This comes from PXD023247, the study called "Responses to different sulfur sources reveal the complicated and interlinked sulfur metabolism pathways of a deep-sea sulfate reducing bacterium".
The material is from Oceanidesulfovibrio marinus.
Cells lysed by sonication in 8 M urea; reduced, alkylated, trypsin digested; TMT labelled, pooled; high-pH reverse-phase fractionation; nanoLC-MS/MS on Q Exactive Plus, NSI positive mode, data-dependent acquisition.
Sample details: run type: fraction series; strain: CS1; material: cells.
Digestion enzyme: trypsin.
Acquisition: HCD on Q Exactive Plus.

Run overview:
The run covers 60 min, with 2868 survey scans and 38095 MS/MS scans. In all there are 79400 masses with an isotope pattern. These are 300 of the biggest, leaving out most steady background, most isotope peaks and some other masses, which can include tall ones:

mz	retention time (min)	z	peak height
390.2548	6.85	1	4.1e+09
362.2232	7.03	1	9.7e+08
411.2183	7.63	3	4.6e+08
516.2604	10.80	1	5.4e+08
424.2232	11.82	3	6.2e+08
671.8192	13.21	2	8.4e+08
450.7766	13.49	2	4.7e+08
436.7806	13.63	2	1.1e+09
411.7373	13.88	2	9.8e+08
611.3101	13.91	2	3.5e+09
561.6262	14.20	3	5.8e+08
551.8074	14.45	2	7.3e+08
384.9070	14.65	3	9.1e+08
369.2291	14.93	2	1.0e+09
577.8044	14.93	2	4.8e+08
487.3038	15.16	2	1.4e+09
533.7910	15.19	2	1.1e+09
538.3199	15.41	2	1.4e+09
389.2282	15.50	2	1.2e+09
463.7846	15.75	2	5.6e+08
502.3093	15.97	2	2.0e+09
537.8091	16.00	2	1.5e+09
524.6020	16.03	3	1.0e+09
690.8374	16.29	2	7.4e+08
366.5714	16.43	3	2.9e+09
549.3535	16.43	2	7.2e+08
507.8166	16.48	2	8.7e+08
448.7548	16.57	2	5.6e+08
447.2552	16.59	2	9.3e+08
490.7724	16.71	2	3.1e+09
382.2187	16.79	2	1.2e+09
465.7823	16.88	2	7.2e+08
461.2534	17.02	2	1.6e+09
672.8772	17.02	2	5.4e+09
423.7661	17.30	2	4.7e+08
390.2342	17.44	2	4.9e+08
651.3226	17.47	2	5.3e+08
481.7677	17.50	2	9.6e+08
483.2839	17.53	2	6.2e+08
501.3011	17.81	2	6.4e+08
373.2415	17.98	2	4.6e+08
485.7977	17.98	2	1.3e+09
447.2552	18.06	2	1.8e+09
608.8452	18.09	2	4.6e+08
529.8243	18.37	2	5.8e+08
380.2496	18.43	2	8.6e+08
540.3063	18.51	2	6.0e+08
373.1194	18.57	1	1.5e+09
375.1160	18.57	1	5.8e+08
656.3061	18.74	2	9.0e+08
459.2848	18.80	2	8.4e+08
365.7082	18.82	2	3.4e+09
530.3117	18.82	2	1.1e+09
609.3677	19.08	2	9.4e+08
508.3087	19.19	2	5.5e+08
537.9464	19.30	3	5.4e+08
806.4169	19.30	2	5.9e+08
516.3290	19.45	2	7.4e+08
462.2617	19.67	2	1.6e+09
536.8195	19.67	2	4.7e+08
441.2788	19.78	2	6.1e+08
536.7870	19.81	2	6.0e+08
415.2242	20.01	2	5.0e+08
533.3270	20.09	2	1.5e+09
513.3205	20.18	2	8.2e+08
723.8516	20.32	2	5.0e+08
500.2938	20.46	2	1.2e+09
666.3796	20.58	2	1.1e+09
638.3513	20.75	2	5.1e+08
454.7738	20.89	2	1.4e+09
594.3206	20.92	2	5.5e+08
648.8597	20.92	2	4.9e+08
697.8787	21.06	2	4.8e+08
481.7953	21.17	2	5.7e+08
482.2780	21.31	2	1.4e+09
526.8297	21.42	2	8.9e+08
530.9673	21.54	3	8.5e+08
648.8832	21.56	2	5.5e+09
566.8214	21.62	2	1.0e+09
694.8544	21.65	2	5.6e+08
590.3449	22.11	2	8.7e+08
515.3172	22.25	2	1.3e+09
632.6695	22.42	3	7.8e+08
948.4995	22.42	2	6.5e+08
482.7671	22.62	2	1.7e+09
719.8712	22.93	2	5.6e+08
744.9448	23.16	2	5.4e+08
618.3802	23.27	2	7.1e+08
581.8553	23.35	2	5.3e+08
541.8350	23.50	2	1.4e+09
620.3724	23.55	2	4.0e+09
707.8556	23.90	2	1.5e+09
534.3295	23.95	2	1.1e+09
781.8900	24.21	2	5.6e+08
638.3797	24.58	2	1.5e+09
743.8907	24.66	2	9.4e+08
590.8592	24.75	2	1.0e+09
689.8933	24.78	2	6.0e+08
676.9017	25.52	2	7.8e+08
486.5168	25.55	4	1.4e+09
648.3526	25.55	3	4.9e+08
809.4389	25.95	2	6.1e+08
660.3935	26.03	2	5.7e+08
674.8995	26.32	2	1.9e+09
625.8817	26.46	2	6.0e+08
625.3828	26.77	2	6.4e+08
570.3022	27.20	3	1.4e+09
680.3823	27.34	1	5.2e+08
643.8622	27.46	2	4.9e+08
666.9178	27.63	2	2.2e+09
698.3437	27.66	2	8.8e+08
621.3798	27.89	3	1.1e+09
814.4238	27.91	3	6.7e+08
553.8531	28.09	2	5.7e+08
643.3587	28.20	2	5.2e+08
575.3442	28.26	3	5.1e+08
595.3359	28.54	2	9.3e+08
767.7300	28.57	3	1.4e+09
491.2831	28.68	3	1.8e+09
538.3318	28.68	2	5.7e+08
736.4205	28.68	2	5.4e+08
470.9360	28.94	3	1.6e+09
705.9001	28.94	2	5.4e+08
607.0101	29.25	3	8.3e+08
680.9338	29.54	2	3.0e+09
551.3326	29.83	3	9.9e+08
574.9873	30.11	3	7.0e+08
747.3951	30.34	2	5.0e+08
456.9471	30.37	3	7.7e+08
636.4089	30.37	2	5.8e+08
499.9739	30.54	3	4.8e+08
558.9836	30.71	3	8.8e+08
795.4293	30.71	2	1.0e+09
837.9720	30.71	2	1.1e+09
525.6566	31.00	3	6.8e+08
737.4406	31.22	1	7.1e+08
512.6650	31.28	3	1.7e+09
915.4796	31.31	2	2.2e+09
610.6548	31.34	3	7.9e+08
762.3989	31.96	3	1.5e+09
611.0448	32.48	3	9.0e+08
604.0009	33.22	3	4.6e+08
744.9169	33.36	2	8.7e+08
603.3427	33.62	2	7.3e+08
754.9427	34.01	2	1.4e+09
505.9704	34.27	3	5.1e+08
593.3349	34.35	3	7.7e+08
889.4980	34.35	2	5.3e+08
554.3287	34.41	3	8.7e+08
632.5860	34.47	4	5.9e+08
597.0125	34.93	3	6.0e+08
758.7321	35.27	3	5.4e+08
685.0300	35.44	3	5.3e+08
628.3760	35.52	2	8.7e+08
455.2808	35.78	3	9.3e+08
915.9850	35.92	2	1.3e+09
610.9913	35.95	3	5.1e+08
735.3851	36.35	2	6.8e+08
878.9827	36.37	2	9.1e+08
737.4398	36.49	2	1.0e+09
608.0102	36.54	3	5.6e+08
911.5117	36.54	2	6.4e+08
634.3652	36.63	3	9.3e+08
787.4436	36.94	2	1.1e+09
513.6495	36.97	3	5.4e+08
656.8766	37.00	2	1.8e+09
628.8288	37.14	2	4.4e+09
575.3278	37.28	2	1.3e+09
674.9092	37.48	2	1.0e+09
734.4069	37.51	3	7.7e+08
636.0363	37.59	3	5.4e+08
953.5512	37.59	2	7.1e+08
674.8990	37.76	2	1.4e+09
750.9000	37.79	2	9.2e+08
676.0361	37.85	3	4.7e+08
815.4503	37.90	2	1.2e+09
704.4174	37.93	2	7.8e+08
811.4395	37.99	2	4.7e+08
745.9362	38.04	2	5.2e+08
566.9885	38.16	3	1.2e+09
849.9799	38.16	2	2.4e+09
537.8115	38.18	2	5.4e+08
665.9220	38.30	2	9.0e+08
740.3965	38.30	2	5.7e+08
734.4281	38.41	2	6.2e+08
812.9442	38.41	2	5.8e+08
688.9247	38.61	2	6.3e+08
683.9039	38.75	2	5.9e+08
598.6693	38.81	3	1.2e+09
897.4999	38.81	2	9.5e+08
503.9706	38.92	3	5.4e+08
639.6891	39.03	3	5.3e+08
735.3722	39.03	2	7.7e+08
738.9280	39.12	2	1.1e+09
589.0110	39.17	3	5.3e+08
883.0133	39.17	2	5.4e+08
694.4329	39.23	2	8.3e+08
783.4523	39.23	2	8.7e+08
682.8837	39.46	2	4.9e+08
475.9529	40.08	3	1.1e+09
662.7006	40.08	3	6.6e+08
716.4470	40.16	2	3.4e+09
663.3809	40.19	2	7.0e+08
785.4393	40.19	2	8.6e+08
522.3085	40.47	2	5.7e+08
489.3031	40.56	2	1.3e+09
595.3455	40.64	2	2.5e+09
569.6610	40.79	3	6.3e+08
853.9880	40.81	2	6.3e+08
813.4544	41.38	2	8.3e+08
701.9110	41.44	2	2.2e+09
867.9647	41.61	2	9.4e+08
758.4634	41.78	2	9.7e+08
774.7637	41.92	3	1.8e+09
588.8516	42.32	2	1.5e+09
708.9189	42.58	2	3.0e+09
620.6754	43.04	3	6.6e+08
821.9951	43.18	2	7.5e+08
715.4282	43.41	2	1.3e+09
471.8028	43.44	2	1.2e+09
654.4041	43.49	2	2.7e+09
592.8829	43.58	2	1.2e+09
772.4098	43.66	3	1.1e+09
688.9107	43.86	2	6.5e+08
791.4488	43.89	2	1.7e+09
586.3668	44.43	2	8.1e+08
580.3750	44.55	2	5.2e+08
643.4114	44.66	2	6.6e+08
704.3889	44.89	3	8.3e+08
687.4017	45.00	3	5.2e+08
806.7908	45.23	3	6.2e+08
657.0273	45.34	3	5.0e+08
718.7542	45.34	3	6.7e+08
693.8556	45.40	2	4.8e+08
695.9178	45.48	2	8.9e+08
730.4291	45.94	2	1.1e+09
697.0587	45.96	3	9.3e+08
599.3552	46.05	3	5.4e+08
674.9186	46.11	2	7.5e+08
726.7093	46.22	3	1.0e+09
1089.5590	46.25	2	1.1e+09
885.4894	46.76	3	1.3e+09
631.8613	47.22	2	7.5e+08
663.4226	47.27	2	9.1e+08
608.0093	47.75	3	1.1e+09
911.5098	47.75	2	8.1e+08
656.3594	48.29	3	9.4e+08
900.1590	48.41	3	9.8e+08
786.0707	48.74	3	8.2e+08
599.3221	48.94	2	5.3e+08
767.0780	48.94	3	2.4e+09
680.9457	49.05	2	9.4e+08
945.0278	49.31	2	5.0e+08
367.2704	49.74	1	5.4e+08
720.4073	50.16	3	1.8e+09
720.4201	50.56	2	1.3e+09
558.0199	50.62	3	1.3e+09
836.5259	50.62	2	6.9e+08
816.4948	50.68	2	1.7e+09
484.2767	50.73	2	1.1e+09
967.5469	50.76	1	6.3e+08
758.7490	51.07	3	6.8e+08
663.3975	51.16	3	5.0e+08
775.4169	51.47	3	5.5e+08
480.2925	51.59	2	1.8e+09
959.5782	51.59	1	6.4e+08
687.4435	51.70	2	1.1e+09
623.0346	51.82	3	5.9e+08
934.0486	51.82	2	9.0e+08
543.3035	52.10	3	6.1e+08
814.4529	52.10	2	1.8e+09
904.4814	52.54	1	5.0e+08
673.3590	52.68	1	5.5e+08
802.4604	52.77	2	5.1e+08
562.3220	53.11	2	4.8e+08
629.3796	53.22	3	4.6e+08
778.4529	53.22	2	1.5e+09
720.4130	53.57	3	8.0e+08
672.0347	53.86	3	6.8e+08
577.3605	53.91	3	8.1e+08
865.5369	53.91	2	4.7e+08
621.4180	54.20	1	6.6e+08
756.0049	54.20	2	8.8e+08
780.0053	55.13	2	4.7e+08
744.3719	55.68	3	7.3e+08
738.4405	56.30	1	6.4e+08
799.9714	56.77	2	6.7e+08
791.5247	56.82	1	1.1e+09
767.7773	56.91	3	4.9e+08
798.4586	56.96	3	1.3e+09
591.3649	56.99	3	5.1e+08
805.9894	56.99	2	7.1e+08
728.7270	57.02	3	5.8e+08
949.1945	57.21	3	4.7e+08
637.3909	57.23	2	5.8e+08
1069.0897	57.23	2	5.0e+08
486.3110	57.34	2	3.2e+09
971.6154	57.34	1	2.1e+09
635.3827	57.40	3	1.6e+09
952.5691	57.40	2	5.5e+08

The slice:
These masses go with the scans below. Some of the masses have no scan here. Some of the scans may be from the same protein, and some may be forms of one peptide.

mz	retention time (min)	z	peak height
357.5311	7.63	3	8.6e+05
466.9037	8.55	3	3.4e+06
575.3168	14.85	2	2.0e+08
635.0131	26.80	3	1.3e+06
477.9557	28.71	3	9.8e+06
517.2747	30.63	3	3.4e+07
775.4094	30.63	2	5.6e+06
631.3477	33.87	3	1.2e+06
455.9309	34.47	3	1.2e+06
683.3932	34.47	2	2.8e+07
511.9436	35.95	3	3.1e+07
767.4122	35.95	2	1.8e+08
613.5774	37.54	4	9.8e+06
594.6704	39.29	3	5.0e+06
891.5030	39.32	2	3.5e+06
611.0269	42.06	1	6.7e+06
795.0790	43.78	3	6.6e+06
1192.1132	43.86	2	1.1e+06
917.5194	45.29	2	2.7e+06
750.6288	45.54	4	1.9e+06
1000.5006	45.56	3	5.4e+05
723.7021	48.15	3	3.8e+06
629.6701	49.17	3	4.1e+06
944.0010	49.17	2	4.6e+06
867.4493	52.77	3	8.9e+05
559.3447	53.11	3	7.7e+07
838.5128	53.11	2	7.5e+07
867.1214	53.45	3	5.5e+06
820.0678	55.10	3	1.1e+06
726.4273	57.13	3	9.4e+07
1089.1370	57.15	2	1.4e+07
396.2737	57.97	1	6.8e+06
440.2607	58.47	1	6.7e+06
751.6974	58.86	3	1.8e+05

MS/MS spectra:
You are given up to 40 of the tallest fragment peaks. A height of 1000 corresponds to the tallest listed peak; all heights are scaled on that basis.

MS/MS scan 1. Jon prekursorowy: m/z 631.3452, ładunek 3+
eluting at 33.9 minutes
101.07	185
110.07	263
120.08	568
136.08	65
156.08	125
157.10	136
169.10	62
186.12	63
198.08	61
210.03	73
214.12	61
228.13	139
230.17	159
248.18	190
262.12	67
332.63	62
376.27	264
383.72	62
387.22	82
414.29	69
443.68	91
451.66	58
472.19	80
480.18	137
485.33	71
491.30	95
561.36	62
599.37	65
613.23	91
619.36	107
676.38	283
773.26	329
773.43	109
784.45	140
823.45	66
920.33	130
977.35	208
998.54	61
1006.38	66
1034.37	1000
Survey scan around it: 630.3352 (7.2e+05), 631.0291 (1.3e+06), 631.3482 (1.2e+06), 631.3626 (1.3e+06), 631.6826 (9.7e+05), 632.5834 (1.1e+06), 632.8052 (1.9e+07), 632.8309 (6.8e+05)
Explained peaks:
y1 +K[TMT6plex]	376.27
y2 +D	491.30
y4 +GA	619.36
y5 +G	676.38
y6 +F	823.45
b2 +[TMT6plex]-AL	414.29
b3 +A	485.33
b4 +N	599.37
b6 +GQ	784.45
b8 +VD	998.54
int(FGG)	262.12
Q immonium	101.07
F immonium	120.08
intact tag	230.17
Peptide matches:
- [TMT6plex]-ALANGQVDAFGGADK[TMT6plex] [0.90]
Protein: Cytidine deaminase (DQK91_14575, A0A6P1ZG99)

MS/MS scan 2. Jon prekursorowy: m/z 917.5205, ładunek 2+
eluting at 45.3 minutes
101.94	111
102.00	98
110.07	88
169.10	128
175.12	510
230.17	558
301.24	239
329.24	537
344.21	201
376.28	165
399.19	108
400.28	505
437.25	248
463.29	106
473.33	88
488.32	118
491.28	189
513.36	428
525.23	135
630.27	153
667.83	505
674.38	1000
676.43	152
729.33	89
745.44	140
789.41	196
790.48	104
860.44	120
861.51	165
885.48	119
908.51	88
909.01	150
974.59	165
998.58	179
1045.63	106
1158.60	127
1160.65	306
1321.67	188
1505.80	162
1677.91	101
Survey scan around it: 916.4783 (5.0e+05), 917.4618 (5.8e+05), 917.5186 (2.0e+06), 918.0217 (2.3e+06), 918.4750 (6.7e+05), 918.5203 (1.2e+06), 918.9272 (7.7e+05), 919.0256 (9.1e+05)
Explained peaks:
y1 +R	175.12
y4 +TVL	488.32
y6 +GE	674.38
y7 +N[Deamidated]	789.41
y8 +A	860.44
y11 +NAI	1158.60
y12 +Y	1321.67
y14 +AI	1505.80
b1 +[TMT6plex]-V	329.24
b2 +A	400.28
b3 +I	513.36
b4 +Y	676.43
b6 +NA	861.51
b7 +I	974.59
b8 +A	1045.63
b9 +N[Deamidated]	1160.65
a1	301.24
prec-18^2	908.51
prec-17^2	909.01
intact tag	230.17
Peptide matches:
- [TMT6plex]-VAIYNAIAN[Deamidated]GETVLR [0.99]
Protein: Cytidine deaminase (DQK91_14575, A0A6P1ZG99)

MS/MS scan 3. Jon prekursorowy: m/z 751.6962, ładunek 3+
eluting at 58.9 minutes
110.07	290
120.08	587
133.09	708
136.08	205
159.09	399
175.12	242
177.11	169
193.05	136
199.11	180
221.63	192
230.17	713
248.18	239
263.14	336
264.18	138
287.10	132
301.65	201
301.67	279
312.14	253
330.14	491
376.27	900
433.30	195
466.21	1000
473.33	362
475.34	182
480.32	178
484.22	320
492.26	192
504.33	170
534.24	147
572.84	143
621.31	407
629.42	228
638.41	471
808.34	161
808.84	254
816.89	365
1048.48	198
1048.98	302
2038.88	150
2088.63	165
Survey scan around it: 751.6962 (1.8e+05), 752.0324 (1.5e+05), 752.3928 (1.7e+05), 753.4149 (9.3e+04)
Explained peaks: none
Peptide matches: not identified

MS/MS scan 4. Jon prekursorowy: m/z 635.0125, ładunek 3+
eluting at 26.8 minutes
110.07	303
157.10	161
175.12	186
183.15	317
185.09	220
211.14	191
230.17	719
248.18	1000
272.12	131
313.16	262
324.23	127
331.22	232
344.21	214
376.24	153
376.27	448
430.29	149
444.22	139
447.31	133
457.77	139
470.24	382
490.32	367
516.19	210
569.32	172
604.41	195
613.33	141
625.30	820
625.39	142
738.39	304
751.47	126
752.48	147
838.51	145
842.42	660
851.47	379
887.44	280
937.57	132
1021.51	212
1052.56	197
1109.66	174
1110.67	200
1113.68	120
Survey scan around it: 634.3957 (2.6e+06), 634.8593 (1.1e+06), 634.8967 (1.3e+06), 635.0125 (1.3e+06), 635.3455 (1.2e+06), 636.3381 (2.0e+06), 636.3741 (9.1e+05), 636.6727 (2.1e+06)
Explained peaks:
y1 +R	175.12
y5	625.30
y5^2	313.16
y6 +I	738.39
y7 +I	851.47
b1 +[TMT6plex]-N	344.21
b3 +PQ	569.32
b6 +TGD	842.42
b8 +PI	1052.56
int(PII)	324.23
H immonium	110.07
intact tag	230.17
Peptide matches:
- [TMT6plex]-NPQTGDPIIIPEHSR [0.99]
Protein: HU family DNA-binding protein (DQK91_09315, A0A6P1ZGJ5)

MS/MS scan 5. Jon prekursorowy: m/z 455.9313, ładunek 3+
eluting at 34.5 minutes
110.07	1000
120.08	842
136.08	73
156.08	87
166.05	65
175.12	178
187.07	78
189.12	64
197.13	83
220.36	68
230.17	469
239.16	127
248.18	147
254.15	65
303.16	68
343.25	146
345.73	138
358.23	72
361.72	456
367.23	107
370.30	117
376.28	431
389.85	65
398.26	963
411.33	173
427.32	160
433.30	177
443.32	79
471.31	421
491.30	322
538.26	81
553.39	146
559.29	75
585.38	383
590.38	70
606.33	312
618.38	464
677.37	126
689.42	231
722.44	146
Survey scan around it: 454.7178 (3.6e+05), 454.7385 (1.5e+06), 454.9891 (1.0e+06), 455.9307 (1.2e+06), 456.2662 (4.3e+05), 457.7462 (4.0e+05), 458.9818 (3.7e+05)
Explained peaks:
y1 +K[TMT6plex]	376.28
y2 +D	491.30
y3 +D	606.33
y4 +A	677.37
b2 +[TMT6plex]-AG	358.23
b3 +L	471.31
b4 +F	618.38
b5 +A	689.42
a3	443.32
a4	590.38
F immonium	120.08
intact tag	230.17
Peptide matches:
- [TMT6plex]-AGLFAADDK[TMT6plex] [0.99]
Protein: 3-isopropylmalate dehydratase large subunit (leuC, A0A6P1ZH56)

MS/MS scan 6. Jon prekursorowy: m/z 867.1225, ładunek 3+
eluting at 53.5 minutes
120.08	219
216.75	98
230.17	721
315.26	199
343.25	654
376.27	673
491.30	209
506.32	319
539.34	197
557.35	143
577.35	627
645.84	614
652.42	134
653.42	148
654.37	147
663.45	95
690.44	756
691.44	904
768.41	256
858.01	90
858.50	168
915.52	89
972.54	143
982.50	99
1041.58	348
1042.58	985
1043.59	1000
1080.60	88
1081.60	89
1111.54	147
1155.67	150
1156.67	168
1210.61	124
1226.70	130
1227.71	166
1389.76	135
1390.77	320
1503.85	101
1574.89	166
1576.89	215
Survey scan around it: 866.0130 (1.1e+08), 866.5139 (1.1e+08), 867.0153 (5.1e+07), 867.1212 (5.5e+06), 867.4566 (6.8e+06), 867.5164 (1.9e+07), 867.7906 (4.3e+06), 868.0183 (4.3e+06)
Explained peaks:
y1 +K[TMT6plex]	376.27
y2 +D	491.30
y3 +Y	654.37
y4 +N	768.41
y6 +DV	982.50
y7 +E	1111.54
y8 +V	1210.61
b3 +[TMT6plex]-VID	557.35
b6 +GPF	858.50
b7 +G	915.52
b8 +G	972.54
b3-18	539.34
F immonium	120.08
intact tag	230.17
Peptide matches:
- [TMT6plex]-VIDGPFGGFNGVVEDVNYDK[TMT6plex] [0.98]
Protein: Transcription termination/antitermination protein NusG (nusG, A0A6P1ZHB7)

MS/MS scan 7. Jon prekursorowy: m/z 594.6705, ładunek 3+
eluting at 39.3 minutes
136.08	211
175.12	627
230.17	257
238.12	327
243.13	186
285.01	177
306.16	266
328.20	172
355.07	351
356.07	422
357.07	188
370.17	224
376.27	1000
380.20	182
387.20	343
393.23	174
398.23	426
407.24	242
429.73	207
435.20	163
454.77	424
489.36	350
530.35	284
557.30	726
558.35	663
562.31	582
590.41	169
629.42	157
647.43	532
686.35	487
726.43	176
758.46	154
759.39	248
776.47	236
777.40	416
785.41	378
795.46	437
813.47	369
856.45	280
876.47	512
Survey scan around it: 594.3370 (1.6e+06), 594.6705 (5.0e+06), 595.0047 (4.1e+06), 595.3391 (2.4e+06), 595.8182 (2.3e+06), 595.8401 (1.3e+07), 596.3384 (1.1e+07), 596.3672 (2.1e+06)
Explained peaks:
y1 +R	175.12
y3 +PD	387.20
y5 +GL	557.30
y6 +E	686.35
y7 +V	785.41
y8 +A	856.45
b4	558.35
b6 +PA	726.43
b7 +S	813.47
y3-17	370.17
b7-18	795.46
a4	530.35
intact tag	230.17
Peptide matches:
- [TMT6plex]-VASAPASLAVEGLPDR [0.99]
Protein: Carbon monoxide dehydrogenase (E8L03_07460, A0ABX6NDV4)

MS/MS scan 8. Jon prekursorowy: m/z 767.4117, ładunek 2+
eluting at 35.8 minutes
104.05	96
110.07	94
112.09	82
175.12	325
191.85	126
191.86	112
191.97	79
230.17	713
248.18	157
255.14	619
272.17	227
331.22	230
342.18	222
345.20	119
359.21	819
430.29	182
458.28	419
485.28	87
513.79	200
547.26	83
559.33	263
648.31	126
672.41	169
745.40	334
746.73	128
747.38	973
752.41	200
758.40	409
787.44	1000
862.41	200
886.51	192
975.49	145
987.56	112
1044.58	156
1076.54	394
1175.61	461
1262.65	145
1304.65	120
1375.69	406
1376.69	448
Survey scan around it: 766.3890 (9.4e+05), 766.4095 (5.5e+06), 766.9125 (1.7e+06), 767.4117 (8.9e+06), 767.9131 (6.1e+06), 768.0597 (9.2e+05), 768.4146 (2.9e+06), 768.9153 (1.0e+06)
Explained peaks:
y1 +R	175.12
y2 +P	272.17
y5 +GMS	547.26
y6 +T	648.31
y7 +V	747.38
y8 +D	862.41
y9 +I	975.49
y10 +T	1076.54
b1 +[TMT6plex]-E	359.21
b2 +V	458.28
b3 +T	559.33
b4 +I	672.41
b5 +D	787.44
b6 +V	886.51
b7 +T	987.56
b8 +G	1044.58
b9 +M	1175.61
b10 +S	1262.65
y2-17	255.14
y3-17	342.18
a1	331.22
a2	430.29
prec-18^2	758.40
M immonium	104.05
R-17 immonium	112.09
intact tag	230.17
Peptide matches:
- [TMT6plex]-EVTIDVTGMSPR [0.99]
Protein: 3-isopropylmalate dehydratase large subunit (leuC, A0A6P1ZH56)

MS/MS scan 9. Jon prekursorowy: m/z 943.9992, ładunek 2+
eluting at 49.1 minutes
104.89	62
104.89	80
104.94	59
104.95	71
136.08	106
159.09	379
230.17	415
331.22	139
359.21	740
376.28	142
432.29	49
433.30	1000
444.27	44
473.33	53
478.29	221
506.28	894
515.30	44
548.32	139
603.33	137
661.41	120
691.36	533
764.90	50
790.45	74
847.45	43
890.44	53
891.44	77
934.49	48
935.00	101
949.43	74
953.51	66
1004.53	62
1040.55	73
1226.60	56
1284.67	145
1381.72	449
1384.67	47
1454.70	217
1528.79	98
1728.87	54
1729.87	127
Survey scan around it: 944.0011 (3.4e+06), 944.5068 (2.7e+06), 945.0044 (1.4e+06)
Explained peaks:
y1 +K[TMT6plex]	376.28
y2 +G	433.30
y3 +D	548.32
y4 +I	661.41
y5 +E	790.45
y6 +Y	953.51
y7 +S	1040.55
y9 +PF	1284.67
y10 +P	1381.72
y10^2	691.36
y11 +F	1528.79
y11^2	764.90
b1 +[TMT6plex]-E	359.21
b2 +F	506.28
b3 +P	603.33
b5 +PF	847.45
b6 +S	934.49
b8 +YE	1226.60
b10 +ID	1454.70
a1	331.22
a2	478.29
prec-18^2	935.00
Y immonium	136.08
intact tag	230.17
Peptide matches:
- [TMT6plex]-EFPPFSYEIDGK[TMT6plex] [0.99]
Protein: Cytidine deaminase (DQK91_14575, A0A6P1ZG99)

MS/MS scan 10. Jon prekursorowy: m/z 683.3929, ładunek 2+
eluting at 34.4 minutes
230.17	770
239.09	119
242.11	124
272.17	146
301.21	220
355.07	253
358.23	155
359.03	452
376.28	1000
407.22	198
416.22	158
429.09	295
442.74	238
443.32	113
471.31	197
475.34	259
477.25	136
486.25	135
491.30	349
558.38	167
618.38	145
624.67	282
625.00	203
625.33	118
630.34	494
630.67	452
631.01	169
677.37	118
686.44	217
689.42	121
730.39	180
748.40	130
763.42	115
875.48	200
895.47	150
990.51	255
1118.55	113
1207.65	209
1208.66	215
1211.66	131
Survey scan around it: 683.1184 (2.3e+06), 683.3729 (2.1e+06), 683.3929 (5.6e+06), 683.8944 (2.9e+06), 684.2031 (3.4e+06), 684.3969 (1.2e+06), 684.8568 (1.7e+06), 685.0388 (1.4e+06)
Same neutral mass as scan 5, at another charge and at about the same time. Recurring here: that scan's b2, b3, b4, b5, y1, y2 and y4.
Explained peaks:
y1 +K[TMT6plex]	376.28
y2 +D	491.30
y4 +AD	677.37
y5 +A	748.40
y6 +F	895.47
b1 +[TMT6plex]-A	301.21
b2 +G	358.23
b3 +L	471.31
b4 +F	618.38
b5 +A	689.42
b7 +AD	875.48
b8 +D	990.51
y5-18	730.39
a3	443.32
intact tag	230.17
Peptide matches:
- [TMT6plex]-AGLFAADDK[TMT6plex] [0.99]
Protein: 3-isopropylmalate dehydratase large subunit (leuC, A0A6P1ZH56)

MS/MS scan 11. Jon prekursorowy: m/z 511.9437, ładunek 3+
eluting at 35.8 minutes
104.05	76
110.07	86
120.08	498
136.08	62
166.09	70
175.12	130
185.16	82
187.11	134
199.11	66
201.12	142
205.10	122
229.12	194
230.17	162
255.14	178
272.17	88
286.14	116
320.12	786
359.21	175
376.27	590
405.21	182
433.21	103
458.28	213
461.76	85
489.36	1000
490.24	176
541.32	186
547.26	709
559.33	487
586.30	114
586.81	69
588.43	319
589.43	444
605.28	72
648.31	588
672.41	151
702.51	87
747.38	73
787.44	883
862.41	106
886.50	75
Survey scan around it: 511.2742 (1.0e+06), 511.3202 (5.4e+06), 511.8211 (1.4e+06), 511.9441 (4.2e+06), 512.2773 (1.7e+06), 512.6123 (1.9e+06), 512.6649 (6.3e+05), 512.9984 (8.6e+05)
Same neutral mass as scan 8, in a different charge state and at about the same time. Recurring here: scan 8's b5, b6, y1, y2, y5, y6, y7 and y8.
Explained peaks:
y1 +R	175.12
y2 +P	272.17
y4 +MS	490.24
y5 +G	547.26
y6 +T	648.31
y7 +V	747.38
y8 +D	862.41
b2 +[TMT6plex]-EV	458.28
b3 +T	559.33
b4 +I	672.41
b5 +D	787.44
b6 +V	886.50
y2-17	255.14
b3-18	541.32
int(VT)	201.12
int(ID)	229.12
M immonium	104.05
intact tag	230.17
Peptide matches:
- [TMT6plex]-EVTIDVTGMSPR [0.99]
Protein: 3-isopropylmalate dehydratase large subunit (leuC, A0A6P1ZH56)

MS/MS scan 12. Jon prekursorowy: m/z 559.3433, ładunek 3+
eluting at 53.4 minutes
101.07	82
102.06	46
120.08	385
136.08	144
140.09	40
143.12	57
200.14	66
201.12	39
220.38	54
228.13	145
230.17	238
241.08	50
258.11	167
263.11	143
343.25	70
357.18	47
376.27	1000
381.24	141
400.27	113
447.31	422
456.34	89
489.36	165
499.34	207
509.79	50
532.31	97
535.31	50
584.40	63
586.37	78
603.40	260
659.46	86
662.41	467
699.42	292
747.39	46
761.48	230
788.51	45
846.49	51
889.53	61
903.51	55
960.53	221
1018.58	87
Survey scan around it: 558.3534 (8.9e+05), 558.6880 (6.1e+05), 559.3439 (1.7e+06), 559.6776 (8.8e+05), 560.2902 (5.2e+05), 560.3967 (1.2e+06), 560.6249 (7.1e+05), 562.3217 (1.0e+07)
Explained peaks:
y1 +K[TMT6plex]	376.27
y2 +I	489.36
y3 +N	603.40
b1 +[TMT6plex]-I	343.25
b2 +L	456.34
b3 +Q	584.40
b4 +D	699.42
b5 +F	846.49
b6 +G	903.51
b7 +G	960.53
y3-17	586.37
int(LN-28)	200.14
int(LN)	228.13
int(LQD)	357.18
Q immonium	101.07
F immonium	120.08
intact tag	230.17
Peptide matches:
- [TMT6plex]-ILQDFGGLNIK[TMT6plex] [0.99]
Protein: Cytidine deaminase (DQK91_14575, A0A6P1ZG99)

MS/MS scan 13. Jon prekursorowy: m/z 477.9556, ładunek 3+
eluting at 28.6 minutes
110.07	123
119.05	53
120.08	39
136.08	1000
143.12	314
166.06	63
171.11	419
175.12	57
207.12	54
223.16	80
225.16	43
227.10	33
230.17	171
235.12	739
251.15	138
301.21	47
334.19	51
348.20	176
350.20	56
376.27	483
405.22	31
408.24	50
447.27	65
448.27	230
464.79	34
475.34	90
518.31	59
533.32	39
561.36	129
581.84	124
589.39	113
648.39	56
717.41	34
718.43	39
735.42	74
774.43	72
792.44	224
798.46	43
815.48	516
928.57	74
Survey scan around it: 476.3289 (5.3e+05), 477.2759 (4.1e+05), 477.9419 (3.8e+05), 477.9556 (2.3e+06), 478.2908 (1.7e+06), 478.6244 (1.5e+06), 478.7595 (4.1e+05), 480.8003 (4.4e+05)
Explained peaks:
y1 +K[TMT6plex]	376.27
y2 +V	475.34
y3 +N	589.39
y4 +E	718.43
y5 +P	815.48
y5^2	408.24
y6 +L	928.57
y6^2	464.79
y7^2 +H	533.32
y8^2 +P	581.84
b2 +VA	171.11
y5-17	798.46
a2	143.12
int(VPH)	334.19
int(PHL)	348.20
int(AVPH)	405.22
int(VPHL)	447.27
H immonium	110.07
intact tag	230.17
Peptide matches:
- VAVPHLPENVK[TMT6plex] [0.99]
Protein: 3-isopropylmalate dehydratase large subunit (leuC, A0A6P1ZH56)

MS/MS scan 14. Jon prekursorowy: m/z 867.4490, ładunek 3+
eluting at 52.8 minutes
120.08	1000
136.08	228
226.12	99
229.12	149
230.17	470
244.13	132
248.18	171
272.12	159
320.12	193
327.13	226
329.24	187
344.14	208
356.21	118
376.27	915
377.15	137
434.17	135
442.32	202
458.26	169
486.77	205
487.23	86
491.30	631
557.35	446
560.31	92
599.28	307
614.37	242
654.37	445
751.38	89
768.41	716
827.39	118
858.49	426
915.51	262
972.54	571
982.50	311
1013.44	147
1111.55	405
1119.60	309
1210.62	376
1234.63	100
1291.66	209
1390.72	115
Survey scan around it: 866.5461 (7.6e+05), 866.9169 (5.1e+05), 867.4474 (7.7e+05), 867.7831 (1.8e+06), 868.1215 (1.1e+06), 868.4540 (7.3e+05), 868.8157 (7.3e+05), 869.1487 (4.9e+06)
Against scan 6, this peptide measures about 0.98 Da heavier. The peaks in common include that scan's b8, y1, y2, y3, y4, y6, y7 and y8.
Explained peaks:
y1 +K[TMT6plex]	376.27
y2 +D	491.30
y3 +Y	654.37
y4 +N	768.41
y6 +DV	982.50
y7 +E	1111.55
y8 +V	1210.62
b1 +[TMT6plex]-V	329.24
b2 +I	442.32
b3 +D	557.35
b4 +G	614.37
b6 +PF	858.49
b7 +G	915.51
b8 +G	972.54
b9 +F	1119.60
b10 +N[Deamidated]	1234.63
b11 +G	1291.66
b12 +V	1390.72
y4-17	751.38
int(ID)	229.12
int(N[Deamidated]GV)	272.12
int(GFN[Deamidated])	320.12
int(VED)	344.14
int(GGFN[Deamidated])	377.15
F immonium	120.08
Y immonium	136.08
intact tag	230.17
Peptide matches:
- [TMT6plex]-VIDGPFGGFN[Deamidated]GVVEDVNYDK[TMT6plex] [0.99]
Protein: Transcription termination/antitermination protein NusG (nusG, A0A6P1ZHB7)

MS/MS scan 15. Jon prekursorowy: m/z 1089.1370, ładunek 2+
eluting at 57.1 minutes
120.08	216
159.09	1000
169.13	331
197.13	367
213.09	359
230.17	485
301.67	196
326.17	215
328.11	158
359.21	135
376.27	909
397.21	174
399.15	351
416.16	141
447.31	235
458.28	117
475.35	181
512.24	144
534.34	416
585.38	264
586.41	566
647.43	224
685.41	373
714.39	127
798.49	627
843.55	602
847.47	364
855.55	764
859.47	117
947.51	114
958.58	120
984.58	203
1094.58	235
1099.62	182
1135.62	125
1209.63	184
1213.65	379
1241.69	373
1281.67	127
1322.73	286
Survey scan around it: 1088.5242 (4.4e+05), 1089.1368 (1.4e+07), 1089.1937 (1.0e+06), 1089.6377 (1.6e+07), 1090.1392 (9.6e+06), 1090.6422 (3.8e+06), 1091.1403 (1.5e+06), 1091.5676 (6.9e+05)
Explained peaks:
y1 +K[TMT6plex]	376.27
y3 +PL	586.41
y6 +PTA	855.55
b1 +[TMT6plex]-E	359.21
b3 +LL	585.38
b5 +FD	847.47
b8 +FSQ	1209.63
b9 +L	1322.73
F immonium	120.08
intact tag	230.17
Peptide matches:
- [TMT6plex]-ELLFDFSQLPTAPLK[TMT6plex] [0.99]
Protein: Cytidine deaminase (DQK91_14575, A0A6P1ZG99)

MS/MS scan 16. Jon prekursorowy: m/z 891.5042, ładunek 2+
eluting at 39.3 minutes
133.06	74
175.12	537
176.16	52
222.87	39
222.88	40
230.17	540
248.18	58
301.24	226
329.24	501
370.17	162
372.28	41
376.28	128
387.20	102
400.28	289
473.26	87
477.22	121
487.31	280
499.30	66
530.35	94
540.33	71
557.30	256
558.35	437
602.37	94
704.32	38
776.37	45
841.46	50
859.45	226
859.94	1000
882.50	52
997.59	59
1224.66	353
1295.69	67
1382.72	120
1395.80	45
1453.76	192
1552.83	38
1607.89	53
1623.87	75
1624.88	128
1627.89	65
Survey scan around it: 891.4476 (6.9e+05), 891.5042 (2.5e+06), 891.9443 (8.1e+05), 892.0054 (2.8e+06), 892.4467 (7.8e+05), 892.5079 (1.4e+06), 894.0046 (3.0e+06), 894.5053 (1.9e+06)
Same neutral mass as scan 7, in a different charge state and at about the same time. Shared peaks include that scan's b4, y1, y3 and y5.
Explained peaks:
y1 +R	175.12
y3 +PD	387.20
y5 +GL	557.30
y12	1224.66
y13 +A	1295.69
y14 +S	1382.72
y15 +A	1453.76
b1 +[TMT6plex]-V	329.24
b2 +A	400.28
b3 +S	487.31
b4 +A	558.35
b9	997.59
b13	1395.80
b15 +PD	1607.89
y3-17	370.17
b4-18	540.33
a1	301.24
a2	372.28
a4	530.35
intact tag	230.17
Peptide matches:
- [TMT6plex]-VASAPASLAVEGLPDR [0.99]
Protein: Carbon monoxide dehydrogenase (E8L03_07460, A0ABX6NDV4)

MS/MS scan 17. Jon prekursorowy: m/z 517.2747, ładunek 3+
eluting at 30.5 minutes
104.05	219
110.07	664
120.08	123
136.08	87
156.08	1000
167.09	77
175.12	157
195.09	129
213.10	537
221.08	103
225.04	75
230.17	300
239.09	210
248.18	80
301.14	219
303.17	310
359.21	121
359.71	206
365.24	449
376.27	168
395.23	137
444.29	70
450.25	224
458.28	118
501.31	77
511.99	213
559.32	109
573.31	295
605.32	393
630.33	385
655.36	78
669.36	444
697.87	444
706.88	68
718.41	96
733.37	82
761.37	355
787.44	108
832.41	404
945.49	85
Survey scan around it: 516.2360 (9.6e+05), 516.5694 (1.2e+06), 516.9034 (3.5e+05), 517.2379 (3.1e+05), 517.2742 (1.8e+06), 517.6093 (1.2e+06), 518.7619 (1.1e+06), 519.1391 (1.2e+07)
Relative to scan 11, the neutral mass is about 15.99 Da heavier. Shared peaks include that scan's b2, b3, b5 and y1.
Explained peaks:
y1 +R	175.12
b1 +[TMT6plex]-E	359.21
b2 +V	458.28
b3 +T	559.32
b5 +ID	787.44
M immonium	104.05
intact tag	230.17
Peptide matches:
- [TMT6plex]-EVTIDVTGM[Oxidation]SPR [0.90]
Protein: 3-isopropylmalate dehydratase large subunit (leuC, A0A6P1ZH56)

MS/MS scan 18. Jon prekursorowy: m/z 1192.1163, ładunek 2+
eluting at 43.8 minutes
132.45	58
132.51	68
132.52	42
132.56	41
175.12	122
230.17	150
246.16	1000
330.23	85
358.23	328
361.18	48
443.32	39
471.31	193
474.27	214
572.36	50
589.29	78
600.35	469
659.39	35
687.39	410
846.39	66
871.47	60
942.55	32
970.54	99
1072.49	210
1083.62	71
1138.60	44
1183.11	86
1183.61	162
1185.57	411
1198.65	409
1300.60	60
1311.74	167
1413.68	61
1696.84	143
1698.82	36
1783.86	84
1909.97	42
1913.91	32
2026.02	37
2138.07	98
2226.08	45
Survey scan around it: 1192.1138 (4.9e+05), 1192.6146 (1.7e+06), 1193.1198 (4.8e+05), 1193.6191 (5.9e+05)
Explained peaks:
y1 +R	175.12
y2 +A	246.16
y3 +D	361.18
y4 +I	474.27
y5 +D	589.29
y7 +QE	846.39
y9 +PE	1072.49
y10 +L	1185.57
y11 +D	1300.60
y12 +L	1413.68
y15 +PSV	1696.84
y16 +S	1783.86
b1 +[TMT6plex]-Q	358.23
b2 +L	471.31
b3 +E	600.35
b4 +S	687.39
b6 +PS	871.47
b7 +V	970.54
b8 +L	1083.62
b9 +D	1198.65
b10 +L	1311.74
b15	1909.97
b17 +ID	2138.07
a1	330.23
a2	443.32
a3	572.36
a4	659.39
a7	942.55
prec-18^2	1183.11
prec-17^2	1183.61
intact tag	230.17
Peptide matches:
- [TMT6plex]-QLESPSVLDLPEQEDIDAR [0.99]
Protein: Carbon monoxide dehydrogenase (E8L03_07460, A0ABX6NDV4)

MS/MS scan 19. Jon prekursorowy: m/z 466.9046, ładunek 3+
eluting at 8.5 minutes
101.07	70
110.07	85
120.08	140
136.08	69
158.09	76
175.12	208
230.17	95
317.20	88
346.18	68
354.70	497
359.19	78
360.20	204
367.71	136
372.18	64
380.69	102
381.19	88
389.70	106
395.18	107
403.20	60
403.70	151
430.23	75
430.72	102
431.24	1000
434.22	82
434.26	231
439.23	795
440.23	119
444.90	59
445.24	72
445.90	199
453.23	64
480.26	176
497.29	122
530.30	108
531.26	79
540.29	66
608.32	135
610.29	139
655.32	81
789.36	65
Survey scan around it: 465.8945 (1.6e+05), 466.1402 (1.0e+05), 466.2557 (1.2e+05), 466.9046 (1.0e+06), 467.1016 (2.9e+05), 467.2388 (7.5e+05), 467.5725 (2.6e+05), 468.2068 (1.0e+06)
Explained peaks: none
Peptide matches: unidentified

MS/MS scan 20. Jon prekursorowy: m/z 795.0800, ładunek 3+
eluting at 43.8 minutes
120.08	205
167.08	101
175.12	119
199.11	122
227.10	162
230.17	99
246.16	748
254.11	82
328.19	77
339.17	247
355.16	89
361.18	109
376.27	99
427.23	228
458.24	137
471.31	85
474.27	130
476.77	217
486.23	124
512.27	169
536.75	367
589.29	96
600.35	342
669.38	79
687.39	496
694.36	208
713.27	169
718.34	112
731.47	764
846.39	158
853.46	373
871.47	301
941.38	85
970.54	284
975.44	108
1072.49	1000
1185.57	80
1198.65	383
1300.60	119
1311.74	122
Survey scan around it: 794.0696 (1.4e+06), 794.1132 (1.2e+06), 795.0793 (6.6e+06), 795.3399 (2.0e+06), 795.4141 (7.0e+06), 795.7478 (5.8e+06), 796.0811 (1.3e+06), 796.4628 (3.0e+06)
Same neutral mass as scan 18, in a different charge state and at about the same time. Recurring here: that scan's y2, y3, y4, y5, y7, y9, y10 and y11.
Explained peaks:
y1 +R	175.12
y2 +A	246.16
y3 +D	361.18
y4 +I	474.27
y5 +D	589.29
y6 +E	718.34
y7 +Q	846.39
y8 +E	975.44
y9 +P	1072.49
y9^2	536.75
y10 +L	1185.57
y11 +D	1300.60
b2 +[TMT6plex]-QL	471.31
b3 +E	600.35
b4 +S	687.39
b6 +PS	871.47
b7 +V	970.54
b9 +LD	1198.65
b10 +L	1311.74
b4-18	669.38
b6-18	853.46
int(PE-28)	199.11
int(PE)	227.10
int(VLD)	328.19
int(PEQ)	355.16
int(PSVLD)	512.27
intact tag	230.17
Peptide matches:
- [TMT6plex]-QLESPSVLDLPEQEDIDAR [0.99]
Protein: Carbon monoxide dehydrogenase (E8L03_07460, A0ABX6NDV4)

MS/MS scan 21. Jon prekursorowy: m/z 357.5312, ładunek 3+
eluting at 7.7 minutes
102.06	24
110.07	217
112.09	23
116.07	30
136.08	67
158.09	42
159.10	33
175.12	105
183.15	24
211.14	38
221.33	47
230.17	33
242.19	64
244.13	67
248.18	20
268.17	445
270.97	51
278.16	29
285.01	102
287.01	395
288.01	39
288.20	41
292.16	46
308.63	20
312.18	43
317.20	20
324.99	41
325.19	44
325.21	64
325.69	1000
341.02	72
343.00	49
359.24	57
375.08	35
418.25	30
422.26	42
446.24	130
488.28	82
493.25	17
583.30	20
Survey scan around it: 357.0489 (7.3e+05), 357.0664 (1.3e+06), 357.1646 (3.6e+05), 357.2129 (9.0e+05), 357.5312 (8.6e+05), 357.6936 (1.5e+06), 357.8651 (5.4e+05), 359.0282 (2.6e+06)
Explained peaks:
y1 +R	175.12
y2 +L	288.20
y3 +A	359.24
y4 +E	488.28
b1 +[TMT6plex]-S	317.20
b2 +E	446.24
b3 +H	583.30
b3^2	292.16
y1-17	158.09
a2	418.25
E immonium	102.06
H immonium	110.07
R-17 immonium	112.09
intact tag	230.17
Peptide matches:
- [TMT6plex]-SEHEALR [0.99]
Protein: Cytidine deaminase (DQK91_14575, A0A6P1ZG99)

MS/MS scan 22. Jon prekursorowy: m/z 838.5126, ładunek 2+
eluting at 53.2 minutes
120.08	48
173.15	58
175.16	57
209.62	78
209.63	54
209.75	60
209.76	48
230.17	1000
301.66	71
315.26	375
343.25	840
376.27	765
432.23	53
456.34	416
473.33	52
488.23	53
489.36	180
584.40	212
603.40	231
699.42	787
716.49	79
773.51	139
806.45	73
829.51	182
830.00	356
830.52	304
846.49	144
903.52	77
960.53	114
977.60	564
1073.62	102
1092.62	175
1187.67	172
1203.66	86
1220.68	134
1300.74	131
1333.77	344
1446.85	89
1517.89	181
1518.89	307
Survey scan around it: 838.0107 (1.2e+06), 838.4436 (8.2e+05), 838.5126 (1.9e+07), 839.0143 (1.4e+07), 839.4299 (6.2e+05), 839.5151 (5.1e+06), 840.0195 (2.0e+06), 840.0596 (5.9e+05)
Same neutral mass as scan 12, in a different charge state and at about the same time. The peaks in common include scan 12's b3, b4, b5, b6, b7, y1, y2 and y3.
Explained peaks:
y1 +K[TMT6plex]	376.27
y2 +I	489.36
y3 +N	603.40
y4 +L	716.49
y5 +G	773.51
y6 +G	830.52
y7 +F	977.60
y8 +D	1092.62
y9 +Q	1220.68
y10 +L	1333.77
b1 +[TMT6plex]-I	343.25
b2 +L	456.34
b3 +Q	584.40
b4 +D	699.42
b5 +F	846.49
b6 +G	903.52
b7 +G	960.53
b8 +L	1073.62
b9 +N	1187.67
b10 +I	1300.74
y9-17	1203.66
a1	315.26
prec-18^2	829.51
prec-17^2	830.00
F immonium	120.08
intact tag	230.17
Peptide matches:
- [TMT6plex]-ILQDFGGLNIK[TMT6plex] [0.99]
Protein: Cytidine deaminase (DQK91_14575, A0A6P1ZG99)

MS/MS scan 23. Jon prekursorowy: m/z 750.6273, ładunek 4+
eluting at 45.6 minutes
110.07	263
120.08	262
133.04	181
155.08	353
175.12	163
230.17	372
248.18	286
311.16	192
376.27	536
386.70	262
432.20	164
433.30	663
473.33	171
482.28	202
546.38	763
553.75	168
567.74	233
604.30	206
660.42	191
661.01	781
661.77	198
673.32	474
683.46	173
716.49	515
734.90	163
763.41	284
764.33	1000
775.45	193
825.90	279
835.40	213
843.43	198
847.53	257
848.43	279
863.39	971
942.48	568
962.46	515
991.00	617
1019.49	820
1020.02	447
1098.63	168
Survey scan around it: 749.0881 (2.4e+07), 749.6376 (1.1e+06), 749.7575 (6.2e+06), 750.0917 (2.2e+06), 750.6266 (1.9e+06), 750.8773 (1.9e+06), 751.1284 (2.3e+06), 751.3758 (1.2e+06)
Explained peaks:
y1 +K[TMT6plex]	376.27
y2 +G	433.30
y3 +L	546.38
y5 +GI	716.49
y6 +M	847.53
y9 +GGH	1098.63
y12^2 +PC[Carbamidomethyl]L	734.90
y13^2 +G	763.41
y14^2 +C[Carbamidomethyl]	843.43
y16^2 +PT	942.48
y17^2 +P	991.00
y17^3	661.01
b4	604.30
b5 +C[Carbamidomethyl]	764.33
b6 +V	863.39
b7 +V	962.46
b8 +G	1019.49
a6	835.40
int(GP)	155.08
H immonium	110.07
C(cam) immonium	133.04
intact tag	230.17
Peptide matches:
- [TMT6plex]-MDAGC[Carbamidomethyl]VVGPPTC[Carbamidomethyl]GPC[Carbamidomethyl]LGGHMGILGK[TMT6plex] [0.99]
Protein: 3-isopropylmalate dehydratase large subunit (leuC, A0A6P1ZH56)

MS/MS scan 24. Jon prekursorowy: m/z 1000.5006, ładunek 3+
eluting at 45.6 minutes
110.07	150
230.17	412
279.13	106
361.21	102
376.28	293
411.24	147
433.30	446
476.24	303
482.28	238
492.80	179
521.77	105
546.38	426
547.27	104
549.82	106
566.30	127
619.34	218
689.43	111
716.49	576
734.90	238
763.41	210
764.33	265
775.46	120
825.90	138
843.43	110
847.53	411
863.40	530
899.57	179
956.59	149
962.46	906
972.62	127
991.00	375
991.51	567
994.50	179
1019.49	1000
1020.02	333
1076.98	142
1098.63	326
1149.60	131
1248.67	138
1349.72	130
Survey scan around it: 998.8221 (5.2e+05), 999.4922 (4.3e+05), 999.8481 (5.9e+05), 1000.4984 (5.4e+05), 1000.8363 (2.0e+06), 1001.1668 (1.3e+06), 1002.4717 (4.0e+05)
The same neutral mass as scan 23, at another charge and at about the same time. Recurring here: scan 23's y3, y5, y6, y9, y12^2, y13^2, y14^2 and y17^2.
Explained peaks:
y1 +K[TMT6plex]	376.28
y2 +G	433.30
y3 +L	546.38
y5 +GI	716.49
y6 +M	847.53
y7^2 +H	492.80
y9 +GG	1098.63
y9^2	549.82
y12^2 +PC[Carbamidomethyl]L	734.90
y13^2 +G	763.41
y14^2 +C[Carbamidomethyl]	843.43
y17^2 +PPT	991.00
b1 +[TMT6plex]-M	361.21
b2 +D	476.24
b3 +A	547.27
b5 +GC[Carbamidomethyl]	764.33
b6 +V	863.40
b7 +V	962.46
b8 +G	1019.49
b19^2	1076.98
prec-18^3	994.50
H immonium	110.07
intact tag	230.17
y17^2 M+1	991.51
Peptide matches:
- [TMT6plex]-MDAGC[Carbamidomethyl]VVGPPTC[Carbamidomethyl]GPC[Carbamidomethyl]LGGHMGILGK[TMT6plex] [0.99]
Protein: 3-isopropylmalate dehydratase large subunit (leuC, A0A6P1ZH56)

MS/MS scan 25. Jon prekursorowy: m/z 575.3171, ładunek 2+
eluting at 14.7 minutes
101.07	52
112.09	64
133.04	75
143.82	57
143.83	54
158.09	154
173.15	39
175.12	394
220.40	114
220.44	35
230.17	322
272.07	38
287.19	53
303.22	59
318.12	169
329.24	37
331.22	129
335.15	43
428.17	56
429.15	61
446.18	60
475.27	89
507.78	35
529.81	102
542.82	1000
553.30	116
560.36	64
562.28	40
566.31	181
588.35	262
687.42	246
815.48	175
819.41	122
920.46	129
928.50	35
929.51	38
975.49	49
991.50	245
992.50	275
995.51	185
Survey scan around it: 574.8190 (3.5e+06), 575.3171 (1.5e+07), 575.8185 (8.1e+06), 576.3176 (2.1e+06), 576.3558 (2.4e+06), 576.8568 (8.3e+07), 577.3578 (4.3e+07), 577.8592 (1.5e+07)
Explained peaks:
y1 +R	175.12
y2 +C[Carbamidomethyl]	335.15
y4 +VQ	562.28
y7 +GSI	819.41
b1 +[TMT6plex]-T	331.22
b3 +GS	475.27
b4 +I	588.35
b5 +V	687.42
b6 +Q	815.48
y1-17	158.09
y2-17	318.12
y3-17	446.18
a1	303.22
a4	560.36
prec-18^2	566.31
Q immonium	101.07
R-17 immonium	112.09
C(cam) immonium	133.04
intact tag	230.17
Peptide matches:
- [TMT6plex]-TGSIVQC[Carbamidomethyl]R [0.99]
Protein: 3-isopropylmalate dehydratase large subunit (leuC, A0A6P1ZH56)

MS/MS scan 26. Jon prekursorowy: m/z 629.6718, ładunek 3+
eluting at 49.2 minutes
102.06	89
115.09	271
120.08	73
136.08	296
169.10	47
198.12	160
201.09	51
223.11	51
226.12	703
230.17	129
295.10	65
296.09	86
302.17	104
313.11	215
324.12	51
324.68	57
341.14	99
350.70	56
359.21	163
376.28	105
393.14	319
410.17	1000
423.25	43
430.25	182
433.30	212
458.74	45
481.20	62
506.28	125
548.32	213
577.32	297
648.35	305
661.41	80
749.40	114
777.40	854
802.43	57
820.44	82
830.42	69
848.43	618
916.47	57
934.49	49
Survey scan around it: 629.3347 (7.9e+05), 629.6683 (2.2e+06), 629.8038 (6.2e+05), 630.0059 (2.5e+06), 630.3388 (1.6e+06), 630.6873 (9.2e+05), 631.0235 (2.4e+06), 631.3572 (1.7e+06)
Same neutral mass as scan 9, at another charge and at about the same time. Shared peaks include that scan's b1, b2, b6, y1, y2, y3 and y4.
Explained peaks:
y1 +K[TMT6plex]	376.28
y2 +G	433.30
y3 +D	548.32
y4 +I	661.41
b1 +[TMT6plex]-E	359.21
b2 +F	506.28
b6	934.49
b6-18	916.47
E immonium	102.06
F immonium	120.08
Y immonium	136.08
intact tag	230.17
Peptide matches:
- [TMT6plex]-EFPPFSYEIDGK[TMT6plex] [0.99]
Protein: Cytidine deaminase (DQK91_14575, A0A6P1ZG99)

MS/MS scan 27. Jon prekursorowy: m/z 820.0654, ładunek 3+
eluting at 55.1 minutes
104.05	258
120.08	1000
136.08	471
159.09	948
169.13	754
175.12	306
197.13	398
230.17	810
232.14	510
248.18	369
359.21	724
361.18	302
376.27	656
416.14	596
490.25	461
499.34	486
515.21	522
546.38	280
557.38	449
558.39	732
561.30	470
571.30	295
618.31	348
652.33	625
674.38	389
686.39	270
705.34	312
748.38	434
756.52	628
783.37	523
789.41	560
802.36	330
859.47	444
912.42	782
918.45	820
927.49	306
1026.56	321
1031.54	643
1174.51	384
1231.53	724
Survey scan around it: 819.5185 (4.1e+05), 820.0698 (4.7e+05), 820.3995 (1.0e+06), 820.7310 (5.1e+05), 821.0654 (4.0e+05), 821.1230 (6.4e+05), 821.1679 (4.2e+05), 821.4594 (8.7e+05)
Explained peaks:
y1 +R	175.12
y2 +G	232.14
y3 +E	361.18
y5 +SI	561.30
y6 +L	674.38
y7 +D	789.41
y8 +E	918.45
y9 +I	1031.54
b3 +[TMT6plex]-YC[Carbamidomethyl]V	652.33
b4 +M	783.37
b5 +E	912.42
b7 +FD	1174.51
b8 +G	1231.53
int(PV-28)	169.13
int(PV)	197.13
M immonium	104.05
F immonium	120.08
Y immonium	136.08
intact tag	230.17
Peptide matches:
- [TMT6plex]-YC[Carbamidomethyl]VMEFDGPVIEDLSIEGR [0.99]
Protein: 3-isopropylmalate dehydratase large subunit (leuC, A0A6P1ZH56)

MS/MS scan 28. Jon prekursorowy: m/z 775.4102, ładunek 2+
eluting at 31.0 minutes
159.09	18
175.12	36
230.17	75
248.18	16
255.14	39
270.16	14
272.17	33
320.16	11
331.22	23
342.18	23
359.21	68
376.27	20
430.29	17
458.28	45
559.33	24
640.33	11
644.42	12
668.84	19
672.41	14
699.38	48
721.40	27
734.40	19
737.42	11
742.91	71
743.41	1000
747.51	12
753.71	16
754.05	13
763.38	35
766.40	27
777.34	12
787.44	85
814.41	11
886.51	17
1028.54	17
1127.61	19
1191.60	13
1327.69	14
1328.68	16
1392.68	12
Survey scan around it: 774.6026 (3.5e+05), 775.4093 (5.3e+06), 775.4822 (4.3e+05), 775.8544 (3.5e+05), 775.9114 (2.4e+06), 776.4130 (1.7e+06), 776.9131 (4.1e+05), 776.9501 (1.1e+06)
Same neutral mass as scan 17, at another charge. Shared peaks include that scan's b1, b2, b3, b5 and y1.
Explained peaks:
y1 +R	175.12
y2 +P	272.17
y7	763.38
b1 +[TMT6plex]-E	359.21
b2 +V	458.28
b3 +T	559.33
b4 +I	672.41
b5 +D	787.44
b6 +V	886.51
b9 +TGM[Oxidation]	1191.60
y2-17	255.14
y3-17	342.18
y7-64	699.38
y8-64	814.41
y10-64	1028.54
y11-64	1127.61
a1	331.22
a2	430.29
a4	644.42
prec-64^2	743.41
prec-18^2	766.40
intact tag	230.17
Peptide matches:
- [TMT6plex]-EVTIDVTGM[Oxidation]SPR [0.99]
Protein: 3-isopropylmalate dehydratase large subunit (leuC, A0A6P1ZH56)

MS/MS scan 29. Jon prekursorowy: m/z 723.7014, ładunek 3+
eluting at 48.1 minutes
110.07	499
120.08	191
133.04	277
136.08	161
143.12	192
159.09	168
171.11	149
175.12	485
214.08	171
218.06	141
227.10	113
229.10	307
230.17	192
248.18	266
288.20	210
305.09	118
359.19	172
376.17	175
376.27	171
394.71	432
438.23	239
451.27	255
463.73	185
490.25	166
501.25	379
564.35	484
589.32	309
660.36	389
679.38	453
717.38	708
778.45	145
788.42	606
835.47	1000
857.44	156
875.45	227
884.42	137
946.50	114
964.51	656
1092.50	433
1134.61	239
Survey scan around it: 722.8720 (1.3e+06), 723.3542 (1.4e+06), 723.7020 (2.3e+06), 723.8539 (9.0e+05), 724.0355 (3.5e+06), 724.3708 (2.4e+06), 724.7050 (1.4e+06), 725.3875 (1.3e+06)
Explained peaks:
y1 +R	175.12
y2 +I	288.20
y3 +Y	451.27
y4 +L	564.35
y5 +D	679.38
y6 +V	778.45
y7 +G	835.47
y8 +E	964.51
y10 +GL	1134.61
b2 +[TMT6plex]-ME	490.25
b3 +V	589.32
b4 +A	660.36
b5 +G	717.38
b6 +A	788.42
b7 +S	875.45
b9 +C[Carbamidomethyl]G	1092.50
y8-18	946.50
b7-18	857.44
int(VA-28)	143.12
int(VA)	171.11
int(C[Carbamidomethyl]G)	218.06
int(SC[Carbamidomethyl]G)	305.09
C(cam) immonium	133.04
Y immonium	136.08
intact tag	230.17
Peptide matches:
- [TMT6plex]-MEVAGASC[Carbamidomethyl]GLEGVDLYIR [0.99]
Protein: TetR/AcrR family transcriptional regulator (E8L03_10475, A0ABX6NH03)

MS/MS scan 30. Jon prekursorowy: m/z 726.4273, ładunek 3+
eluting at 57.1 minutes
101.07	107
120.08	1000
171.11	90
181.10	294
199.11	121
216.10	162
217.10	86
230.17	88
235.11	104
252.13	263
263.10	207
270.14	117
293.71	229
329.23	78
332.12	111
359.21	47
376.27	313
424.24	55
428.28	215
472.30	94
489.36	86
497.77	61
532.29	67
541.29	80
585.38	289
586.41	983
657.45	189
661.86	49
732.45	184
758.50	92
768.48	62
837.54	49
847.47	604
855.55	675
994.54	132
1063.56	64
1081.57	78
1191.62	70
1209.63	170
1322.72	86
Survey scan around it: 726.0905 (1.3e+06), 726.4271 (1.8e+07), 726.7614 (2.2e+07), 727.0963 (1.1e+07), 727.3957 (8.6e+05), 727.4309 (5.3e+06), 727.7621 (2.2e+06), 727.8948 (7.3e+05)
Same neutral mass as scan 15, at another charge and at about the same time. The peaks in common include that scan's b1, b3, b5, b8, b9, y1, y3 and y6.
Explained peaks:
y1 +K[TMT6plex]	376.27
y2 +L	489.36
y3 +P	586.41
y3^2	293.71
y4 +A	657.45
y4^2	329.23
y5 +T	758.50
y6 +P	855.55
y6^2	428.28
b1 +[TMT6plex]-E	359.21
b2 +L	472.30
b3 +L	585.38
b4 +F	732.45
b5 +D	847.47
b6 +F	994.54
b7 +S	1081.57
b8 +Q	1209.63
b9 +L	1322.72
y6-18	837.54
b7-18	1063.56
b8-18	1191.62
int(PT-28)	171.11
int(PT-18)	181.10
int(PT)	199.11
int(SQ)	216.10
int(FS-18)	217.10
int(FS)	235.11
int(PTA-18)	252.13
int(FD)	263.10
int(PTA)	270.14
Q immonium	101.07
F immonium	120.08
intact tag	230.17
Peptide matches:
- [TMT6plex]-ELLFDFSQLPTAPLK[TMT6plex] [0.99]
Protein: Cytidine deaminase (DQK91_14575, A0A6P1ZG99)

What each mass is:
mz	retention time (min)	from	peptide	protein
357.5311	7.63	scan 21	[TMT6plex]-SEHEALR	Cytidine deaminase (A0A6P1ZG99)
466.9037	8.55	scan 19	not assigned	-
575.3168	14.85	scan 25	[TMT6plex]-TGSIVQC[Carbamidomethyl]R	leuC
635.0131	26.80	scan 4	[TMT6plex]-NPQTGDPIIIPEHSR	HU family DNA-binding protein (A0A6P1ZGJ5)
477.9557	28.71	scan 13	VAVPHLPENVK[TMT6plex]	leuC
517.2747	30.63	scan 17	[TMT6plex]-EVTIDVTGM[Oxidation]SPR	leuC
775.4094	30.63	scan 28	[TMT6plex]-EVTIDVTGM[Oxidation]SPR	leuC
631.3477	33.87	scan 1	[TMT6plex]-ALANGQVDAFGGADK[TMT6plex]	Cytidine deaminase (A0A6P1ZG99)
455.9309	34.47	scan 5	[TMT6plex]-AGLFAADDK[TMT6plex]	leuC
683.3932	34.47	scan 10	[TMT6plex]-AGLFAADDK[TMT6plex]	leuC
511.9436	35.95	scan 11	[TMT6plex]-EVTIDVTGMSPR	leuC
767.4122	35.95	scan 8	[TMT6plex]-EVTIDVTGMSPR	leuC
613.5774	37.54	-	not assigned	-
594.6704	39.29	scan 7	[TMT6plex]-VASAPASLAVEGLPDR	Carbon monoxide dehydrogenase (A0ABX6NDV4)
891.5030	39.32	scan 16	[TMT6plex]-VASAPASLAVEGLPDR	Carbon monoxide dehydrogenase (A0ABX6NDV4)
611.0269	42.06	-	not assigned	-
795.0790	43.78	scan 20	[TMT6plex]-QLESPSVLDLPEQEDIDAR	Carbon monoxide dehydrogenase (A0ABX6NDV4)
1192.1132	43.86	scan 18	[TMT6plex]-QLESPSVLDLPEQEDIDAR	Carbon monoxide dehydrogenase (A0ABX6NDV4)
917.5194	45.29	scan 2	[TMT6plex]-VAIYNAIAN[Deamidated]GETVLR	Cytidine deaminase (A0A6P1ZG99)
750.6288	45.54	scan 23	[TMT6plex]-MDAGC[Carbamidomethyl]VVGPPTC[Carbamidomethyl]GPC[Carbamidomethyl]LGGHMGILGK[TMT6plex]	leuC
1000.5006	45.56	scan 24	[TMT6plex]-MDAGC[Carbamidomethyl]VVGPPTC[Carbamidomethyl]GPC[Carbamidomethyl]LGGHMGILGK[TMT6plex]	leuC
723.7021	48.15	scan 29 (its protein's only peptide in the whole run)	[TMT6plex]-MEVAGASC[Carbamidomethyl]GLEGVDLYIR	TetR/AcrR family transcriptional regulator (A0ABX6NH03) (rests on one peptide)
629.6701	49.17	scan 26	[TMT6plex]-EFPPFSYEIDGK[TMT6plex]	Cytidine deaminase (A0A6P1ZG99)
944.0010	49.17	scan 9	[TMT6plex]-EFPPFSYEIDGK[TMT6plex]	Cytidine deaminase (A0A6P1ZG99)
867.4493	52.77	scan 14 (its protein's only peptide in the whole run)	[TMT6plex]-VIDGPFGGFN[Deamidated]GVVEDVNYDK[TMT6plex]	nusG (rests on one peptide)
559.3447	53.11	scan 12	[TMT6plex]-ILQDFGGLNIK[TMT6plex]	Cytidine deaminase (A0A6P1ZG99)
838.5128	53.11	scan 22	[TMT6plex]-ILQDFGGLNIK[TMT6plex]	Cytidine deaminase (A0A6P1ZG99)
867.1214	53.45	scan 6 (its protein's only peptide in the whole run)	[TMT6plex]-VIDGPFGGFNGVVEDVNYDK[TMT6plex]	nusG (rests on one peptide)
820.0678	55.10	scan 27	[TMT6plex]-YC[Carbamidomethyl]VMEFDGPVIEDLSIEGR	leuC
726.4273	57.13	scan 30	[TMT6plex]-ELLFDFSQLPTAPLK[TMT6plex]	Cytidine deaminase (A0A6P1ZG99)
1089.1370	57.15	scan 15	[TMT6plex]-ELLFDFSQLPTAPLK[TMT6plex]	Cytidine deaminase (A0A6P1ZG99)
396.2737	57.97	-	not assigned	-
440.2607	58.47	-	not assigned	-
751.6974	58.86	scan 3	not assigned	-

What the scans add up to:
- Scans 1, 2, 9, 12, 15, 21, 22, 26 and 30: 6 peptides of Cytidine deaminase (DQK91_14575, A0A6P1ZG99). These scans cover residues 43-54, 106-120, 153-163, 167-188 and 313-327 of its 391 residues.
- Scans 5, 8, 10, 11, 13, 17, 23, 24, 25, 27 and 28: 6 peptides of 3-isopropylmalate dehydratase large subunit (leuC, A0A6P1ZH56). These scans cover residues 21-28, 193-211, 225-233, 260-282 and 349-373 of its 419 residues.
- Scans 7, 16, 18 and 20: 2 peptides of Carbon monoxide dehydrogenase (E8L03_07460, A0ABX6NDV4). These scans cover residues 197-212 and 226-244 of its 258 residues.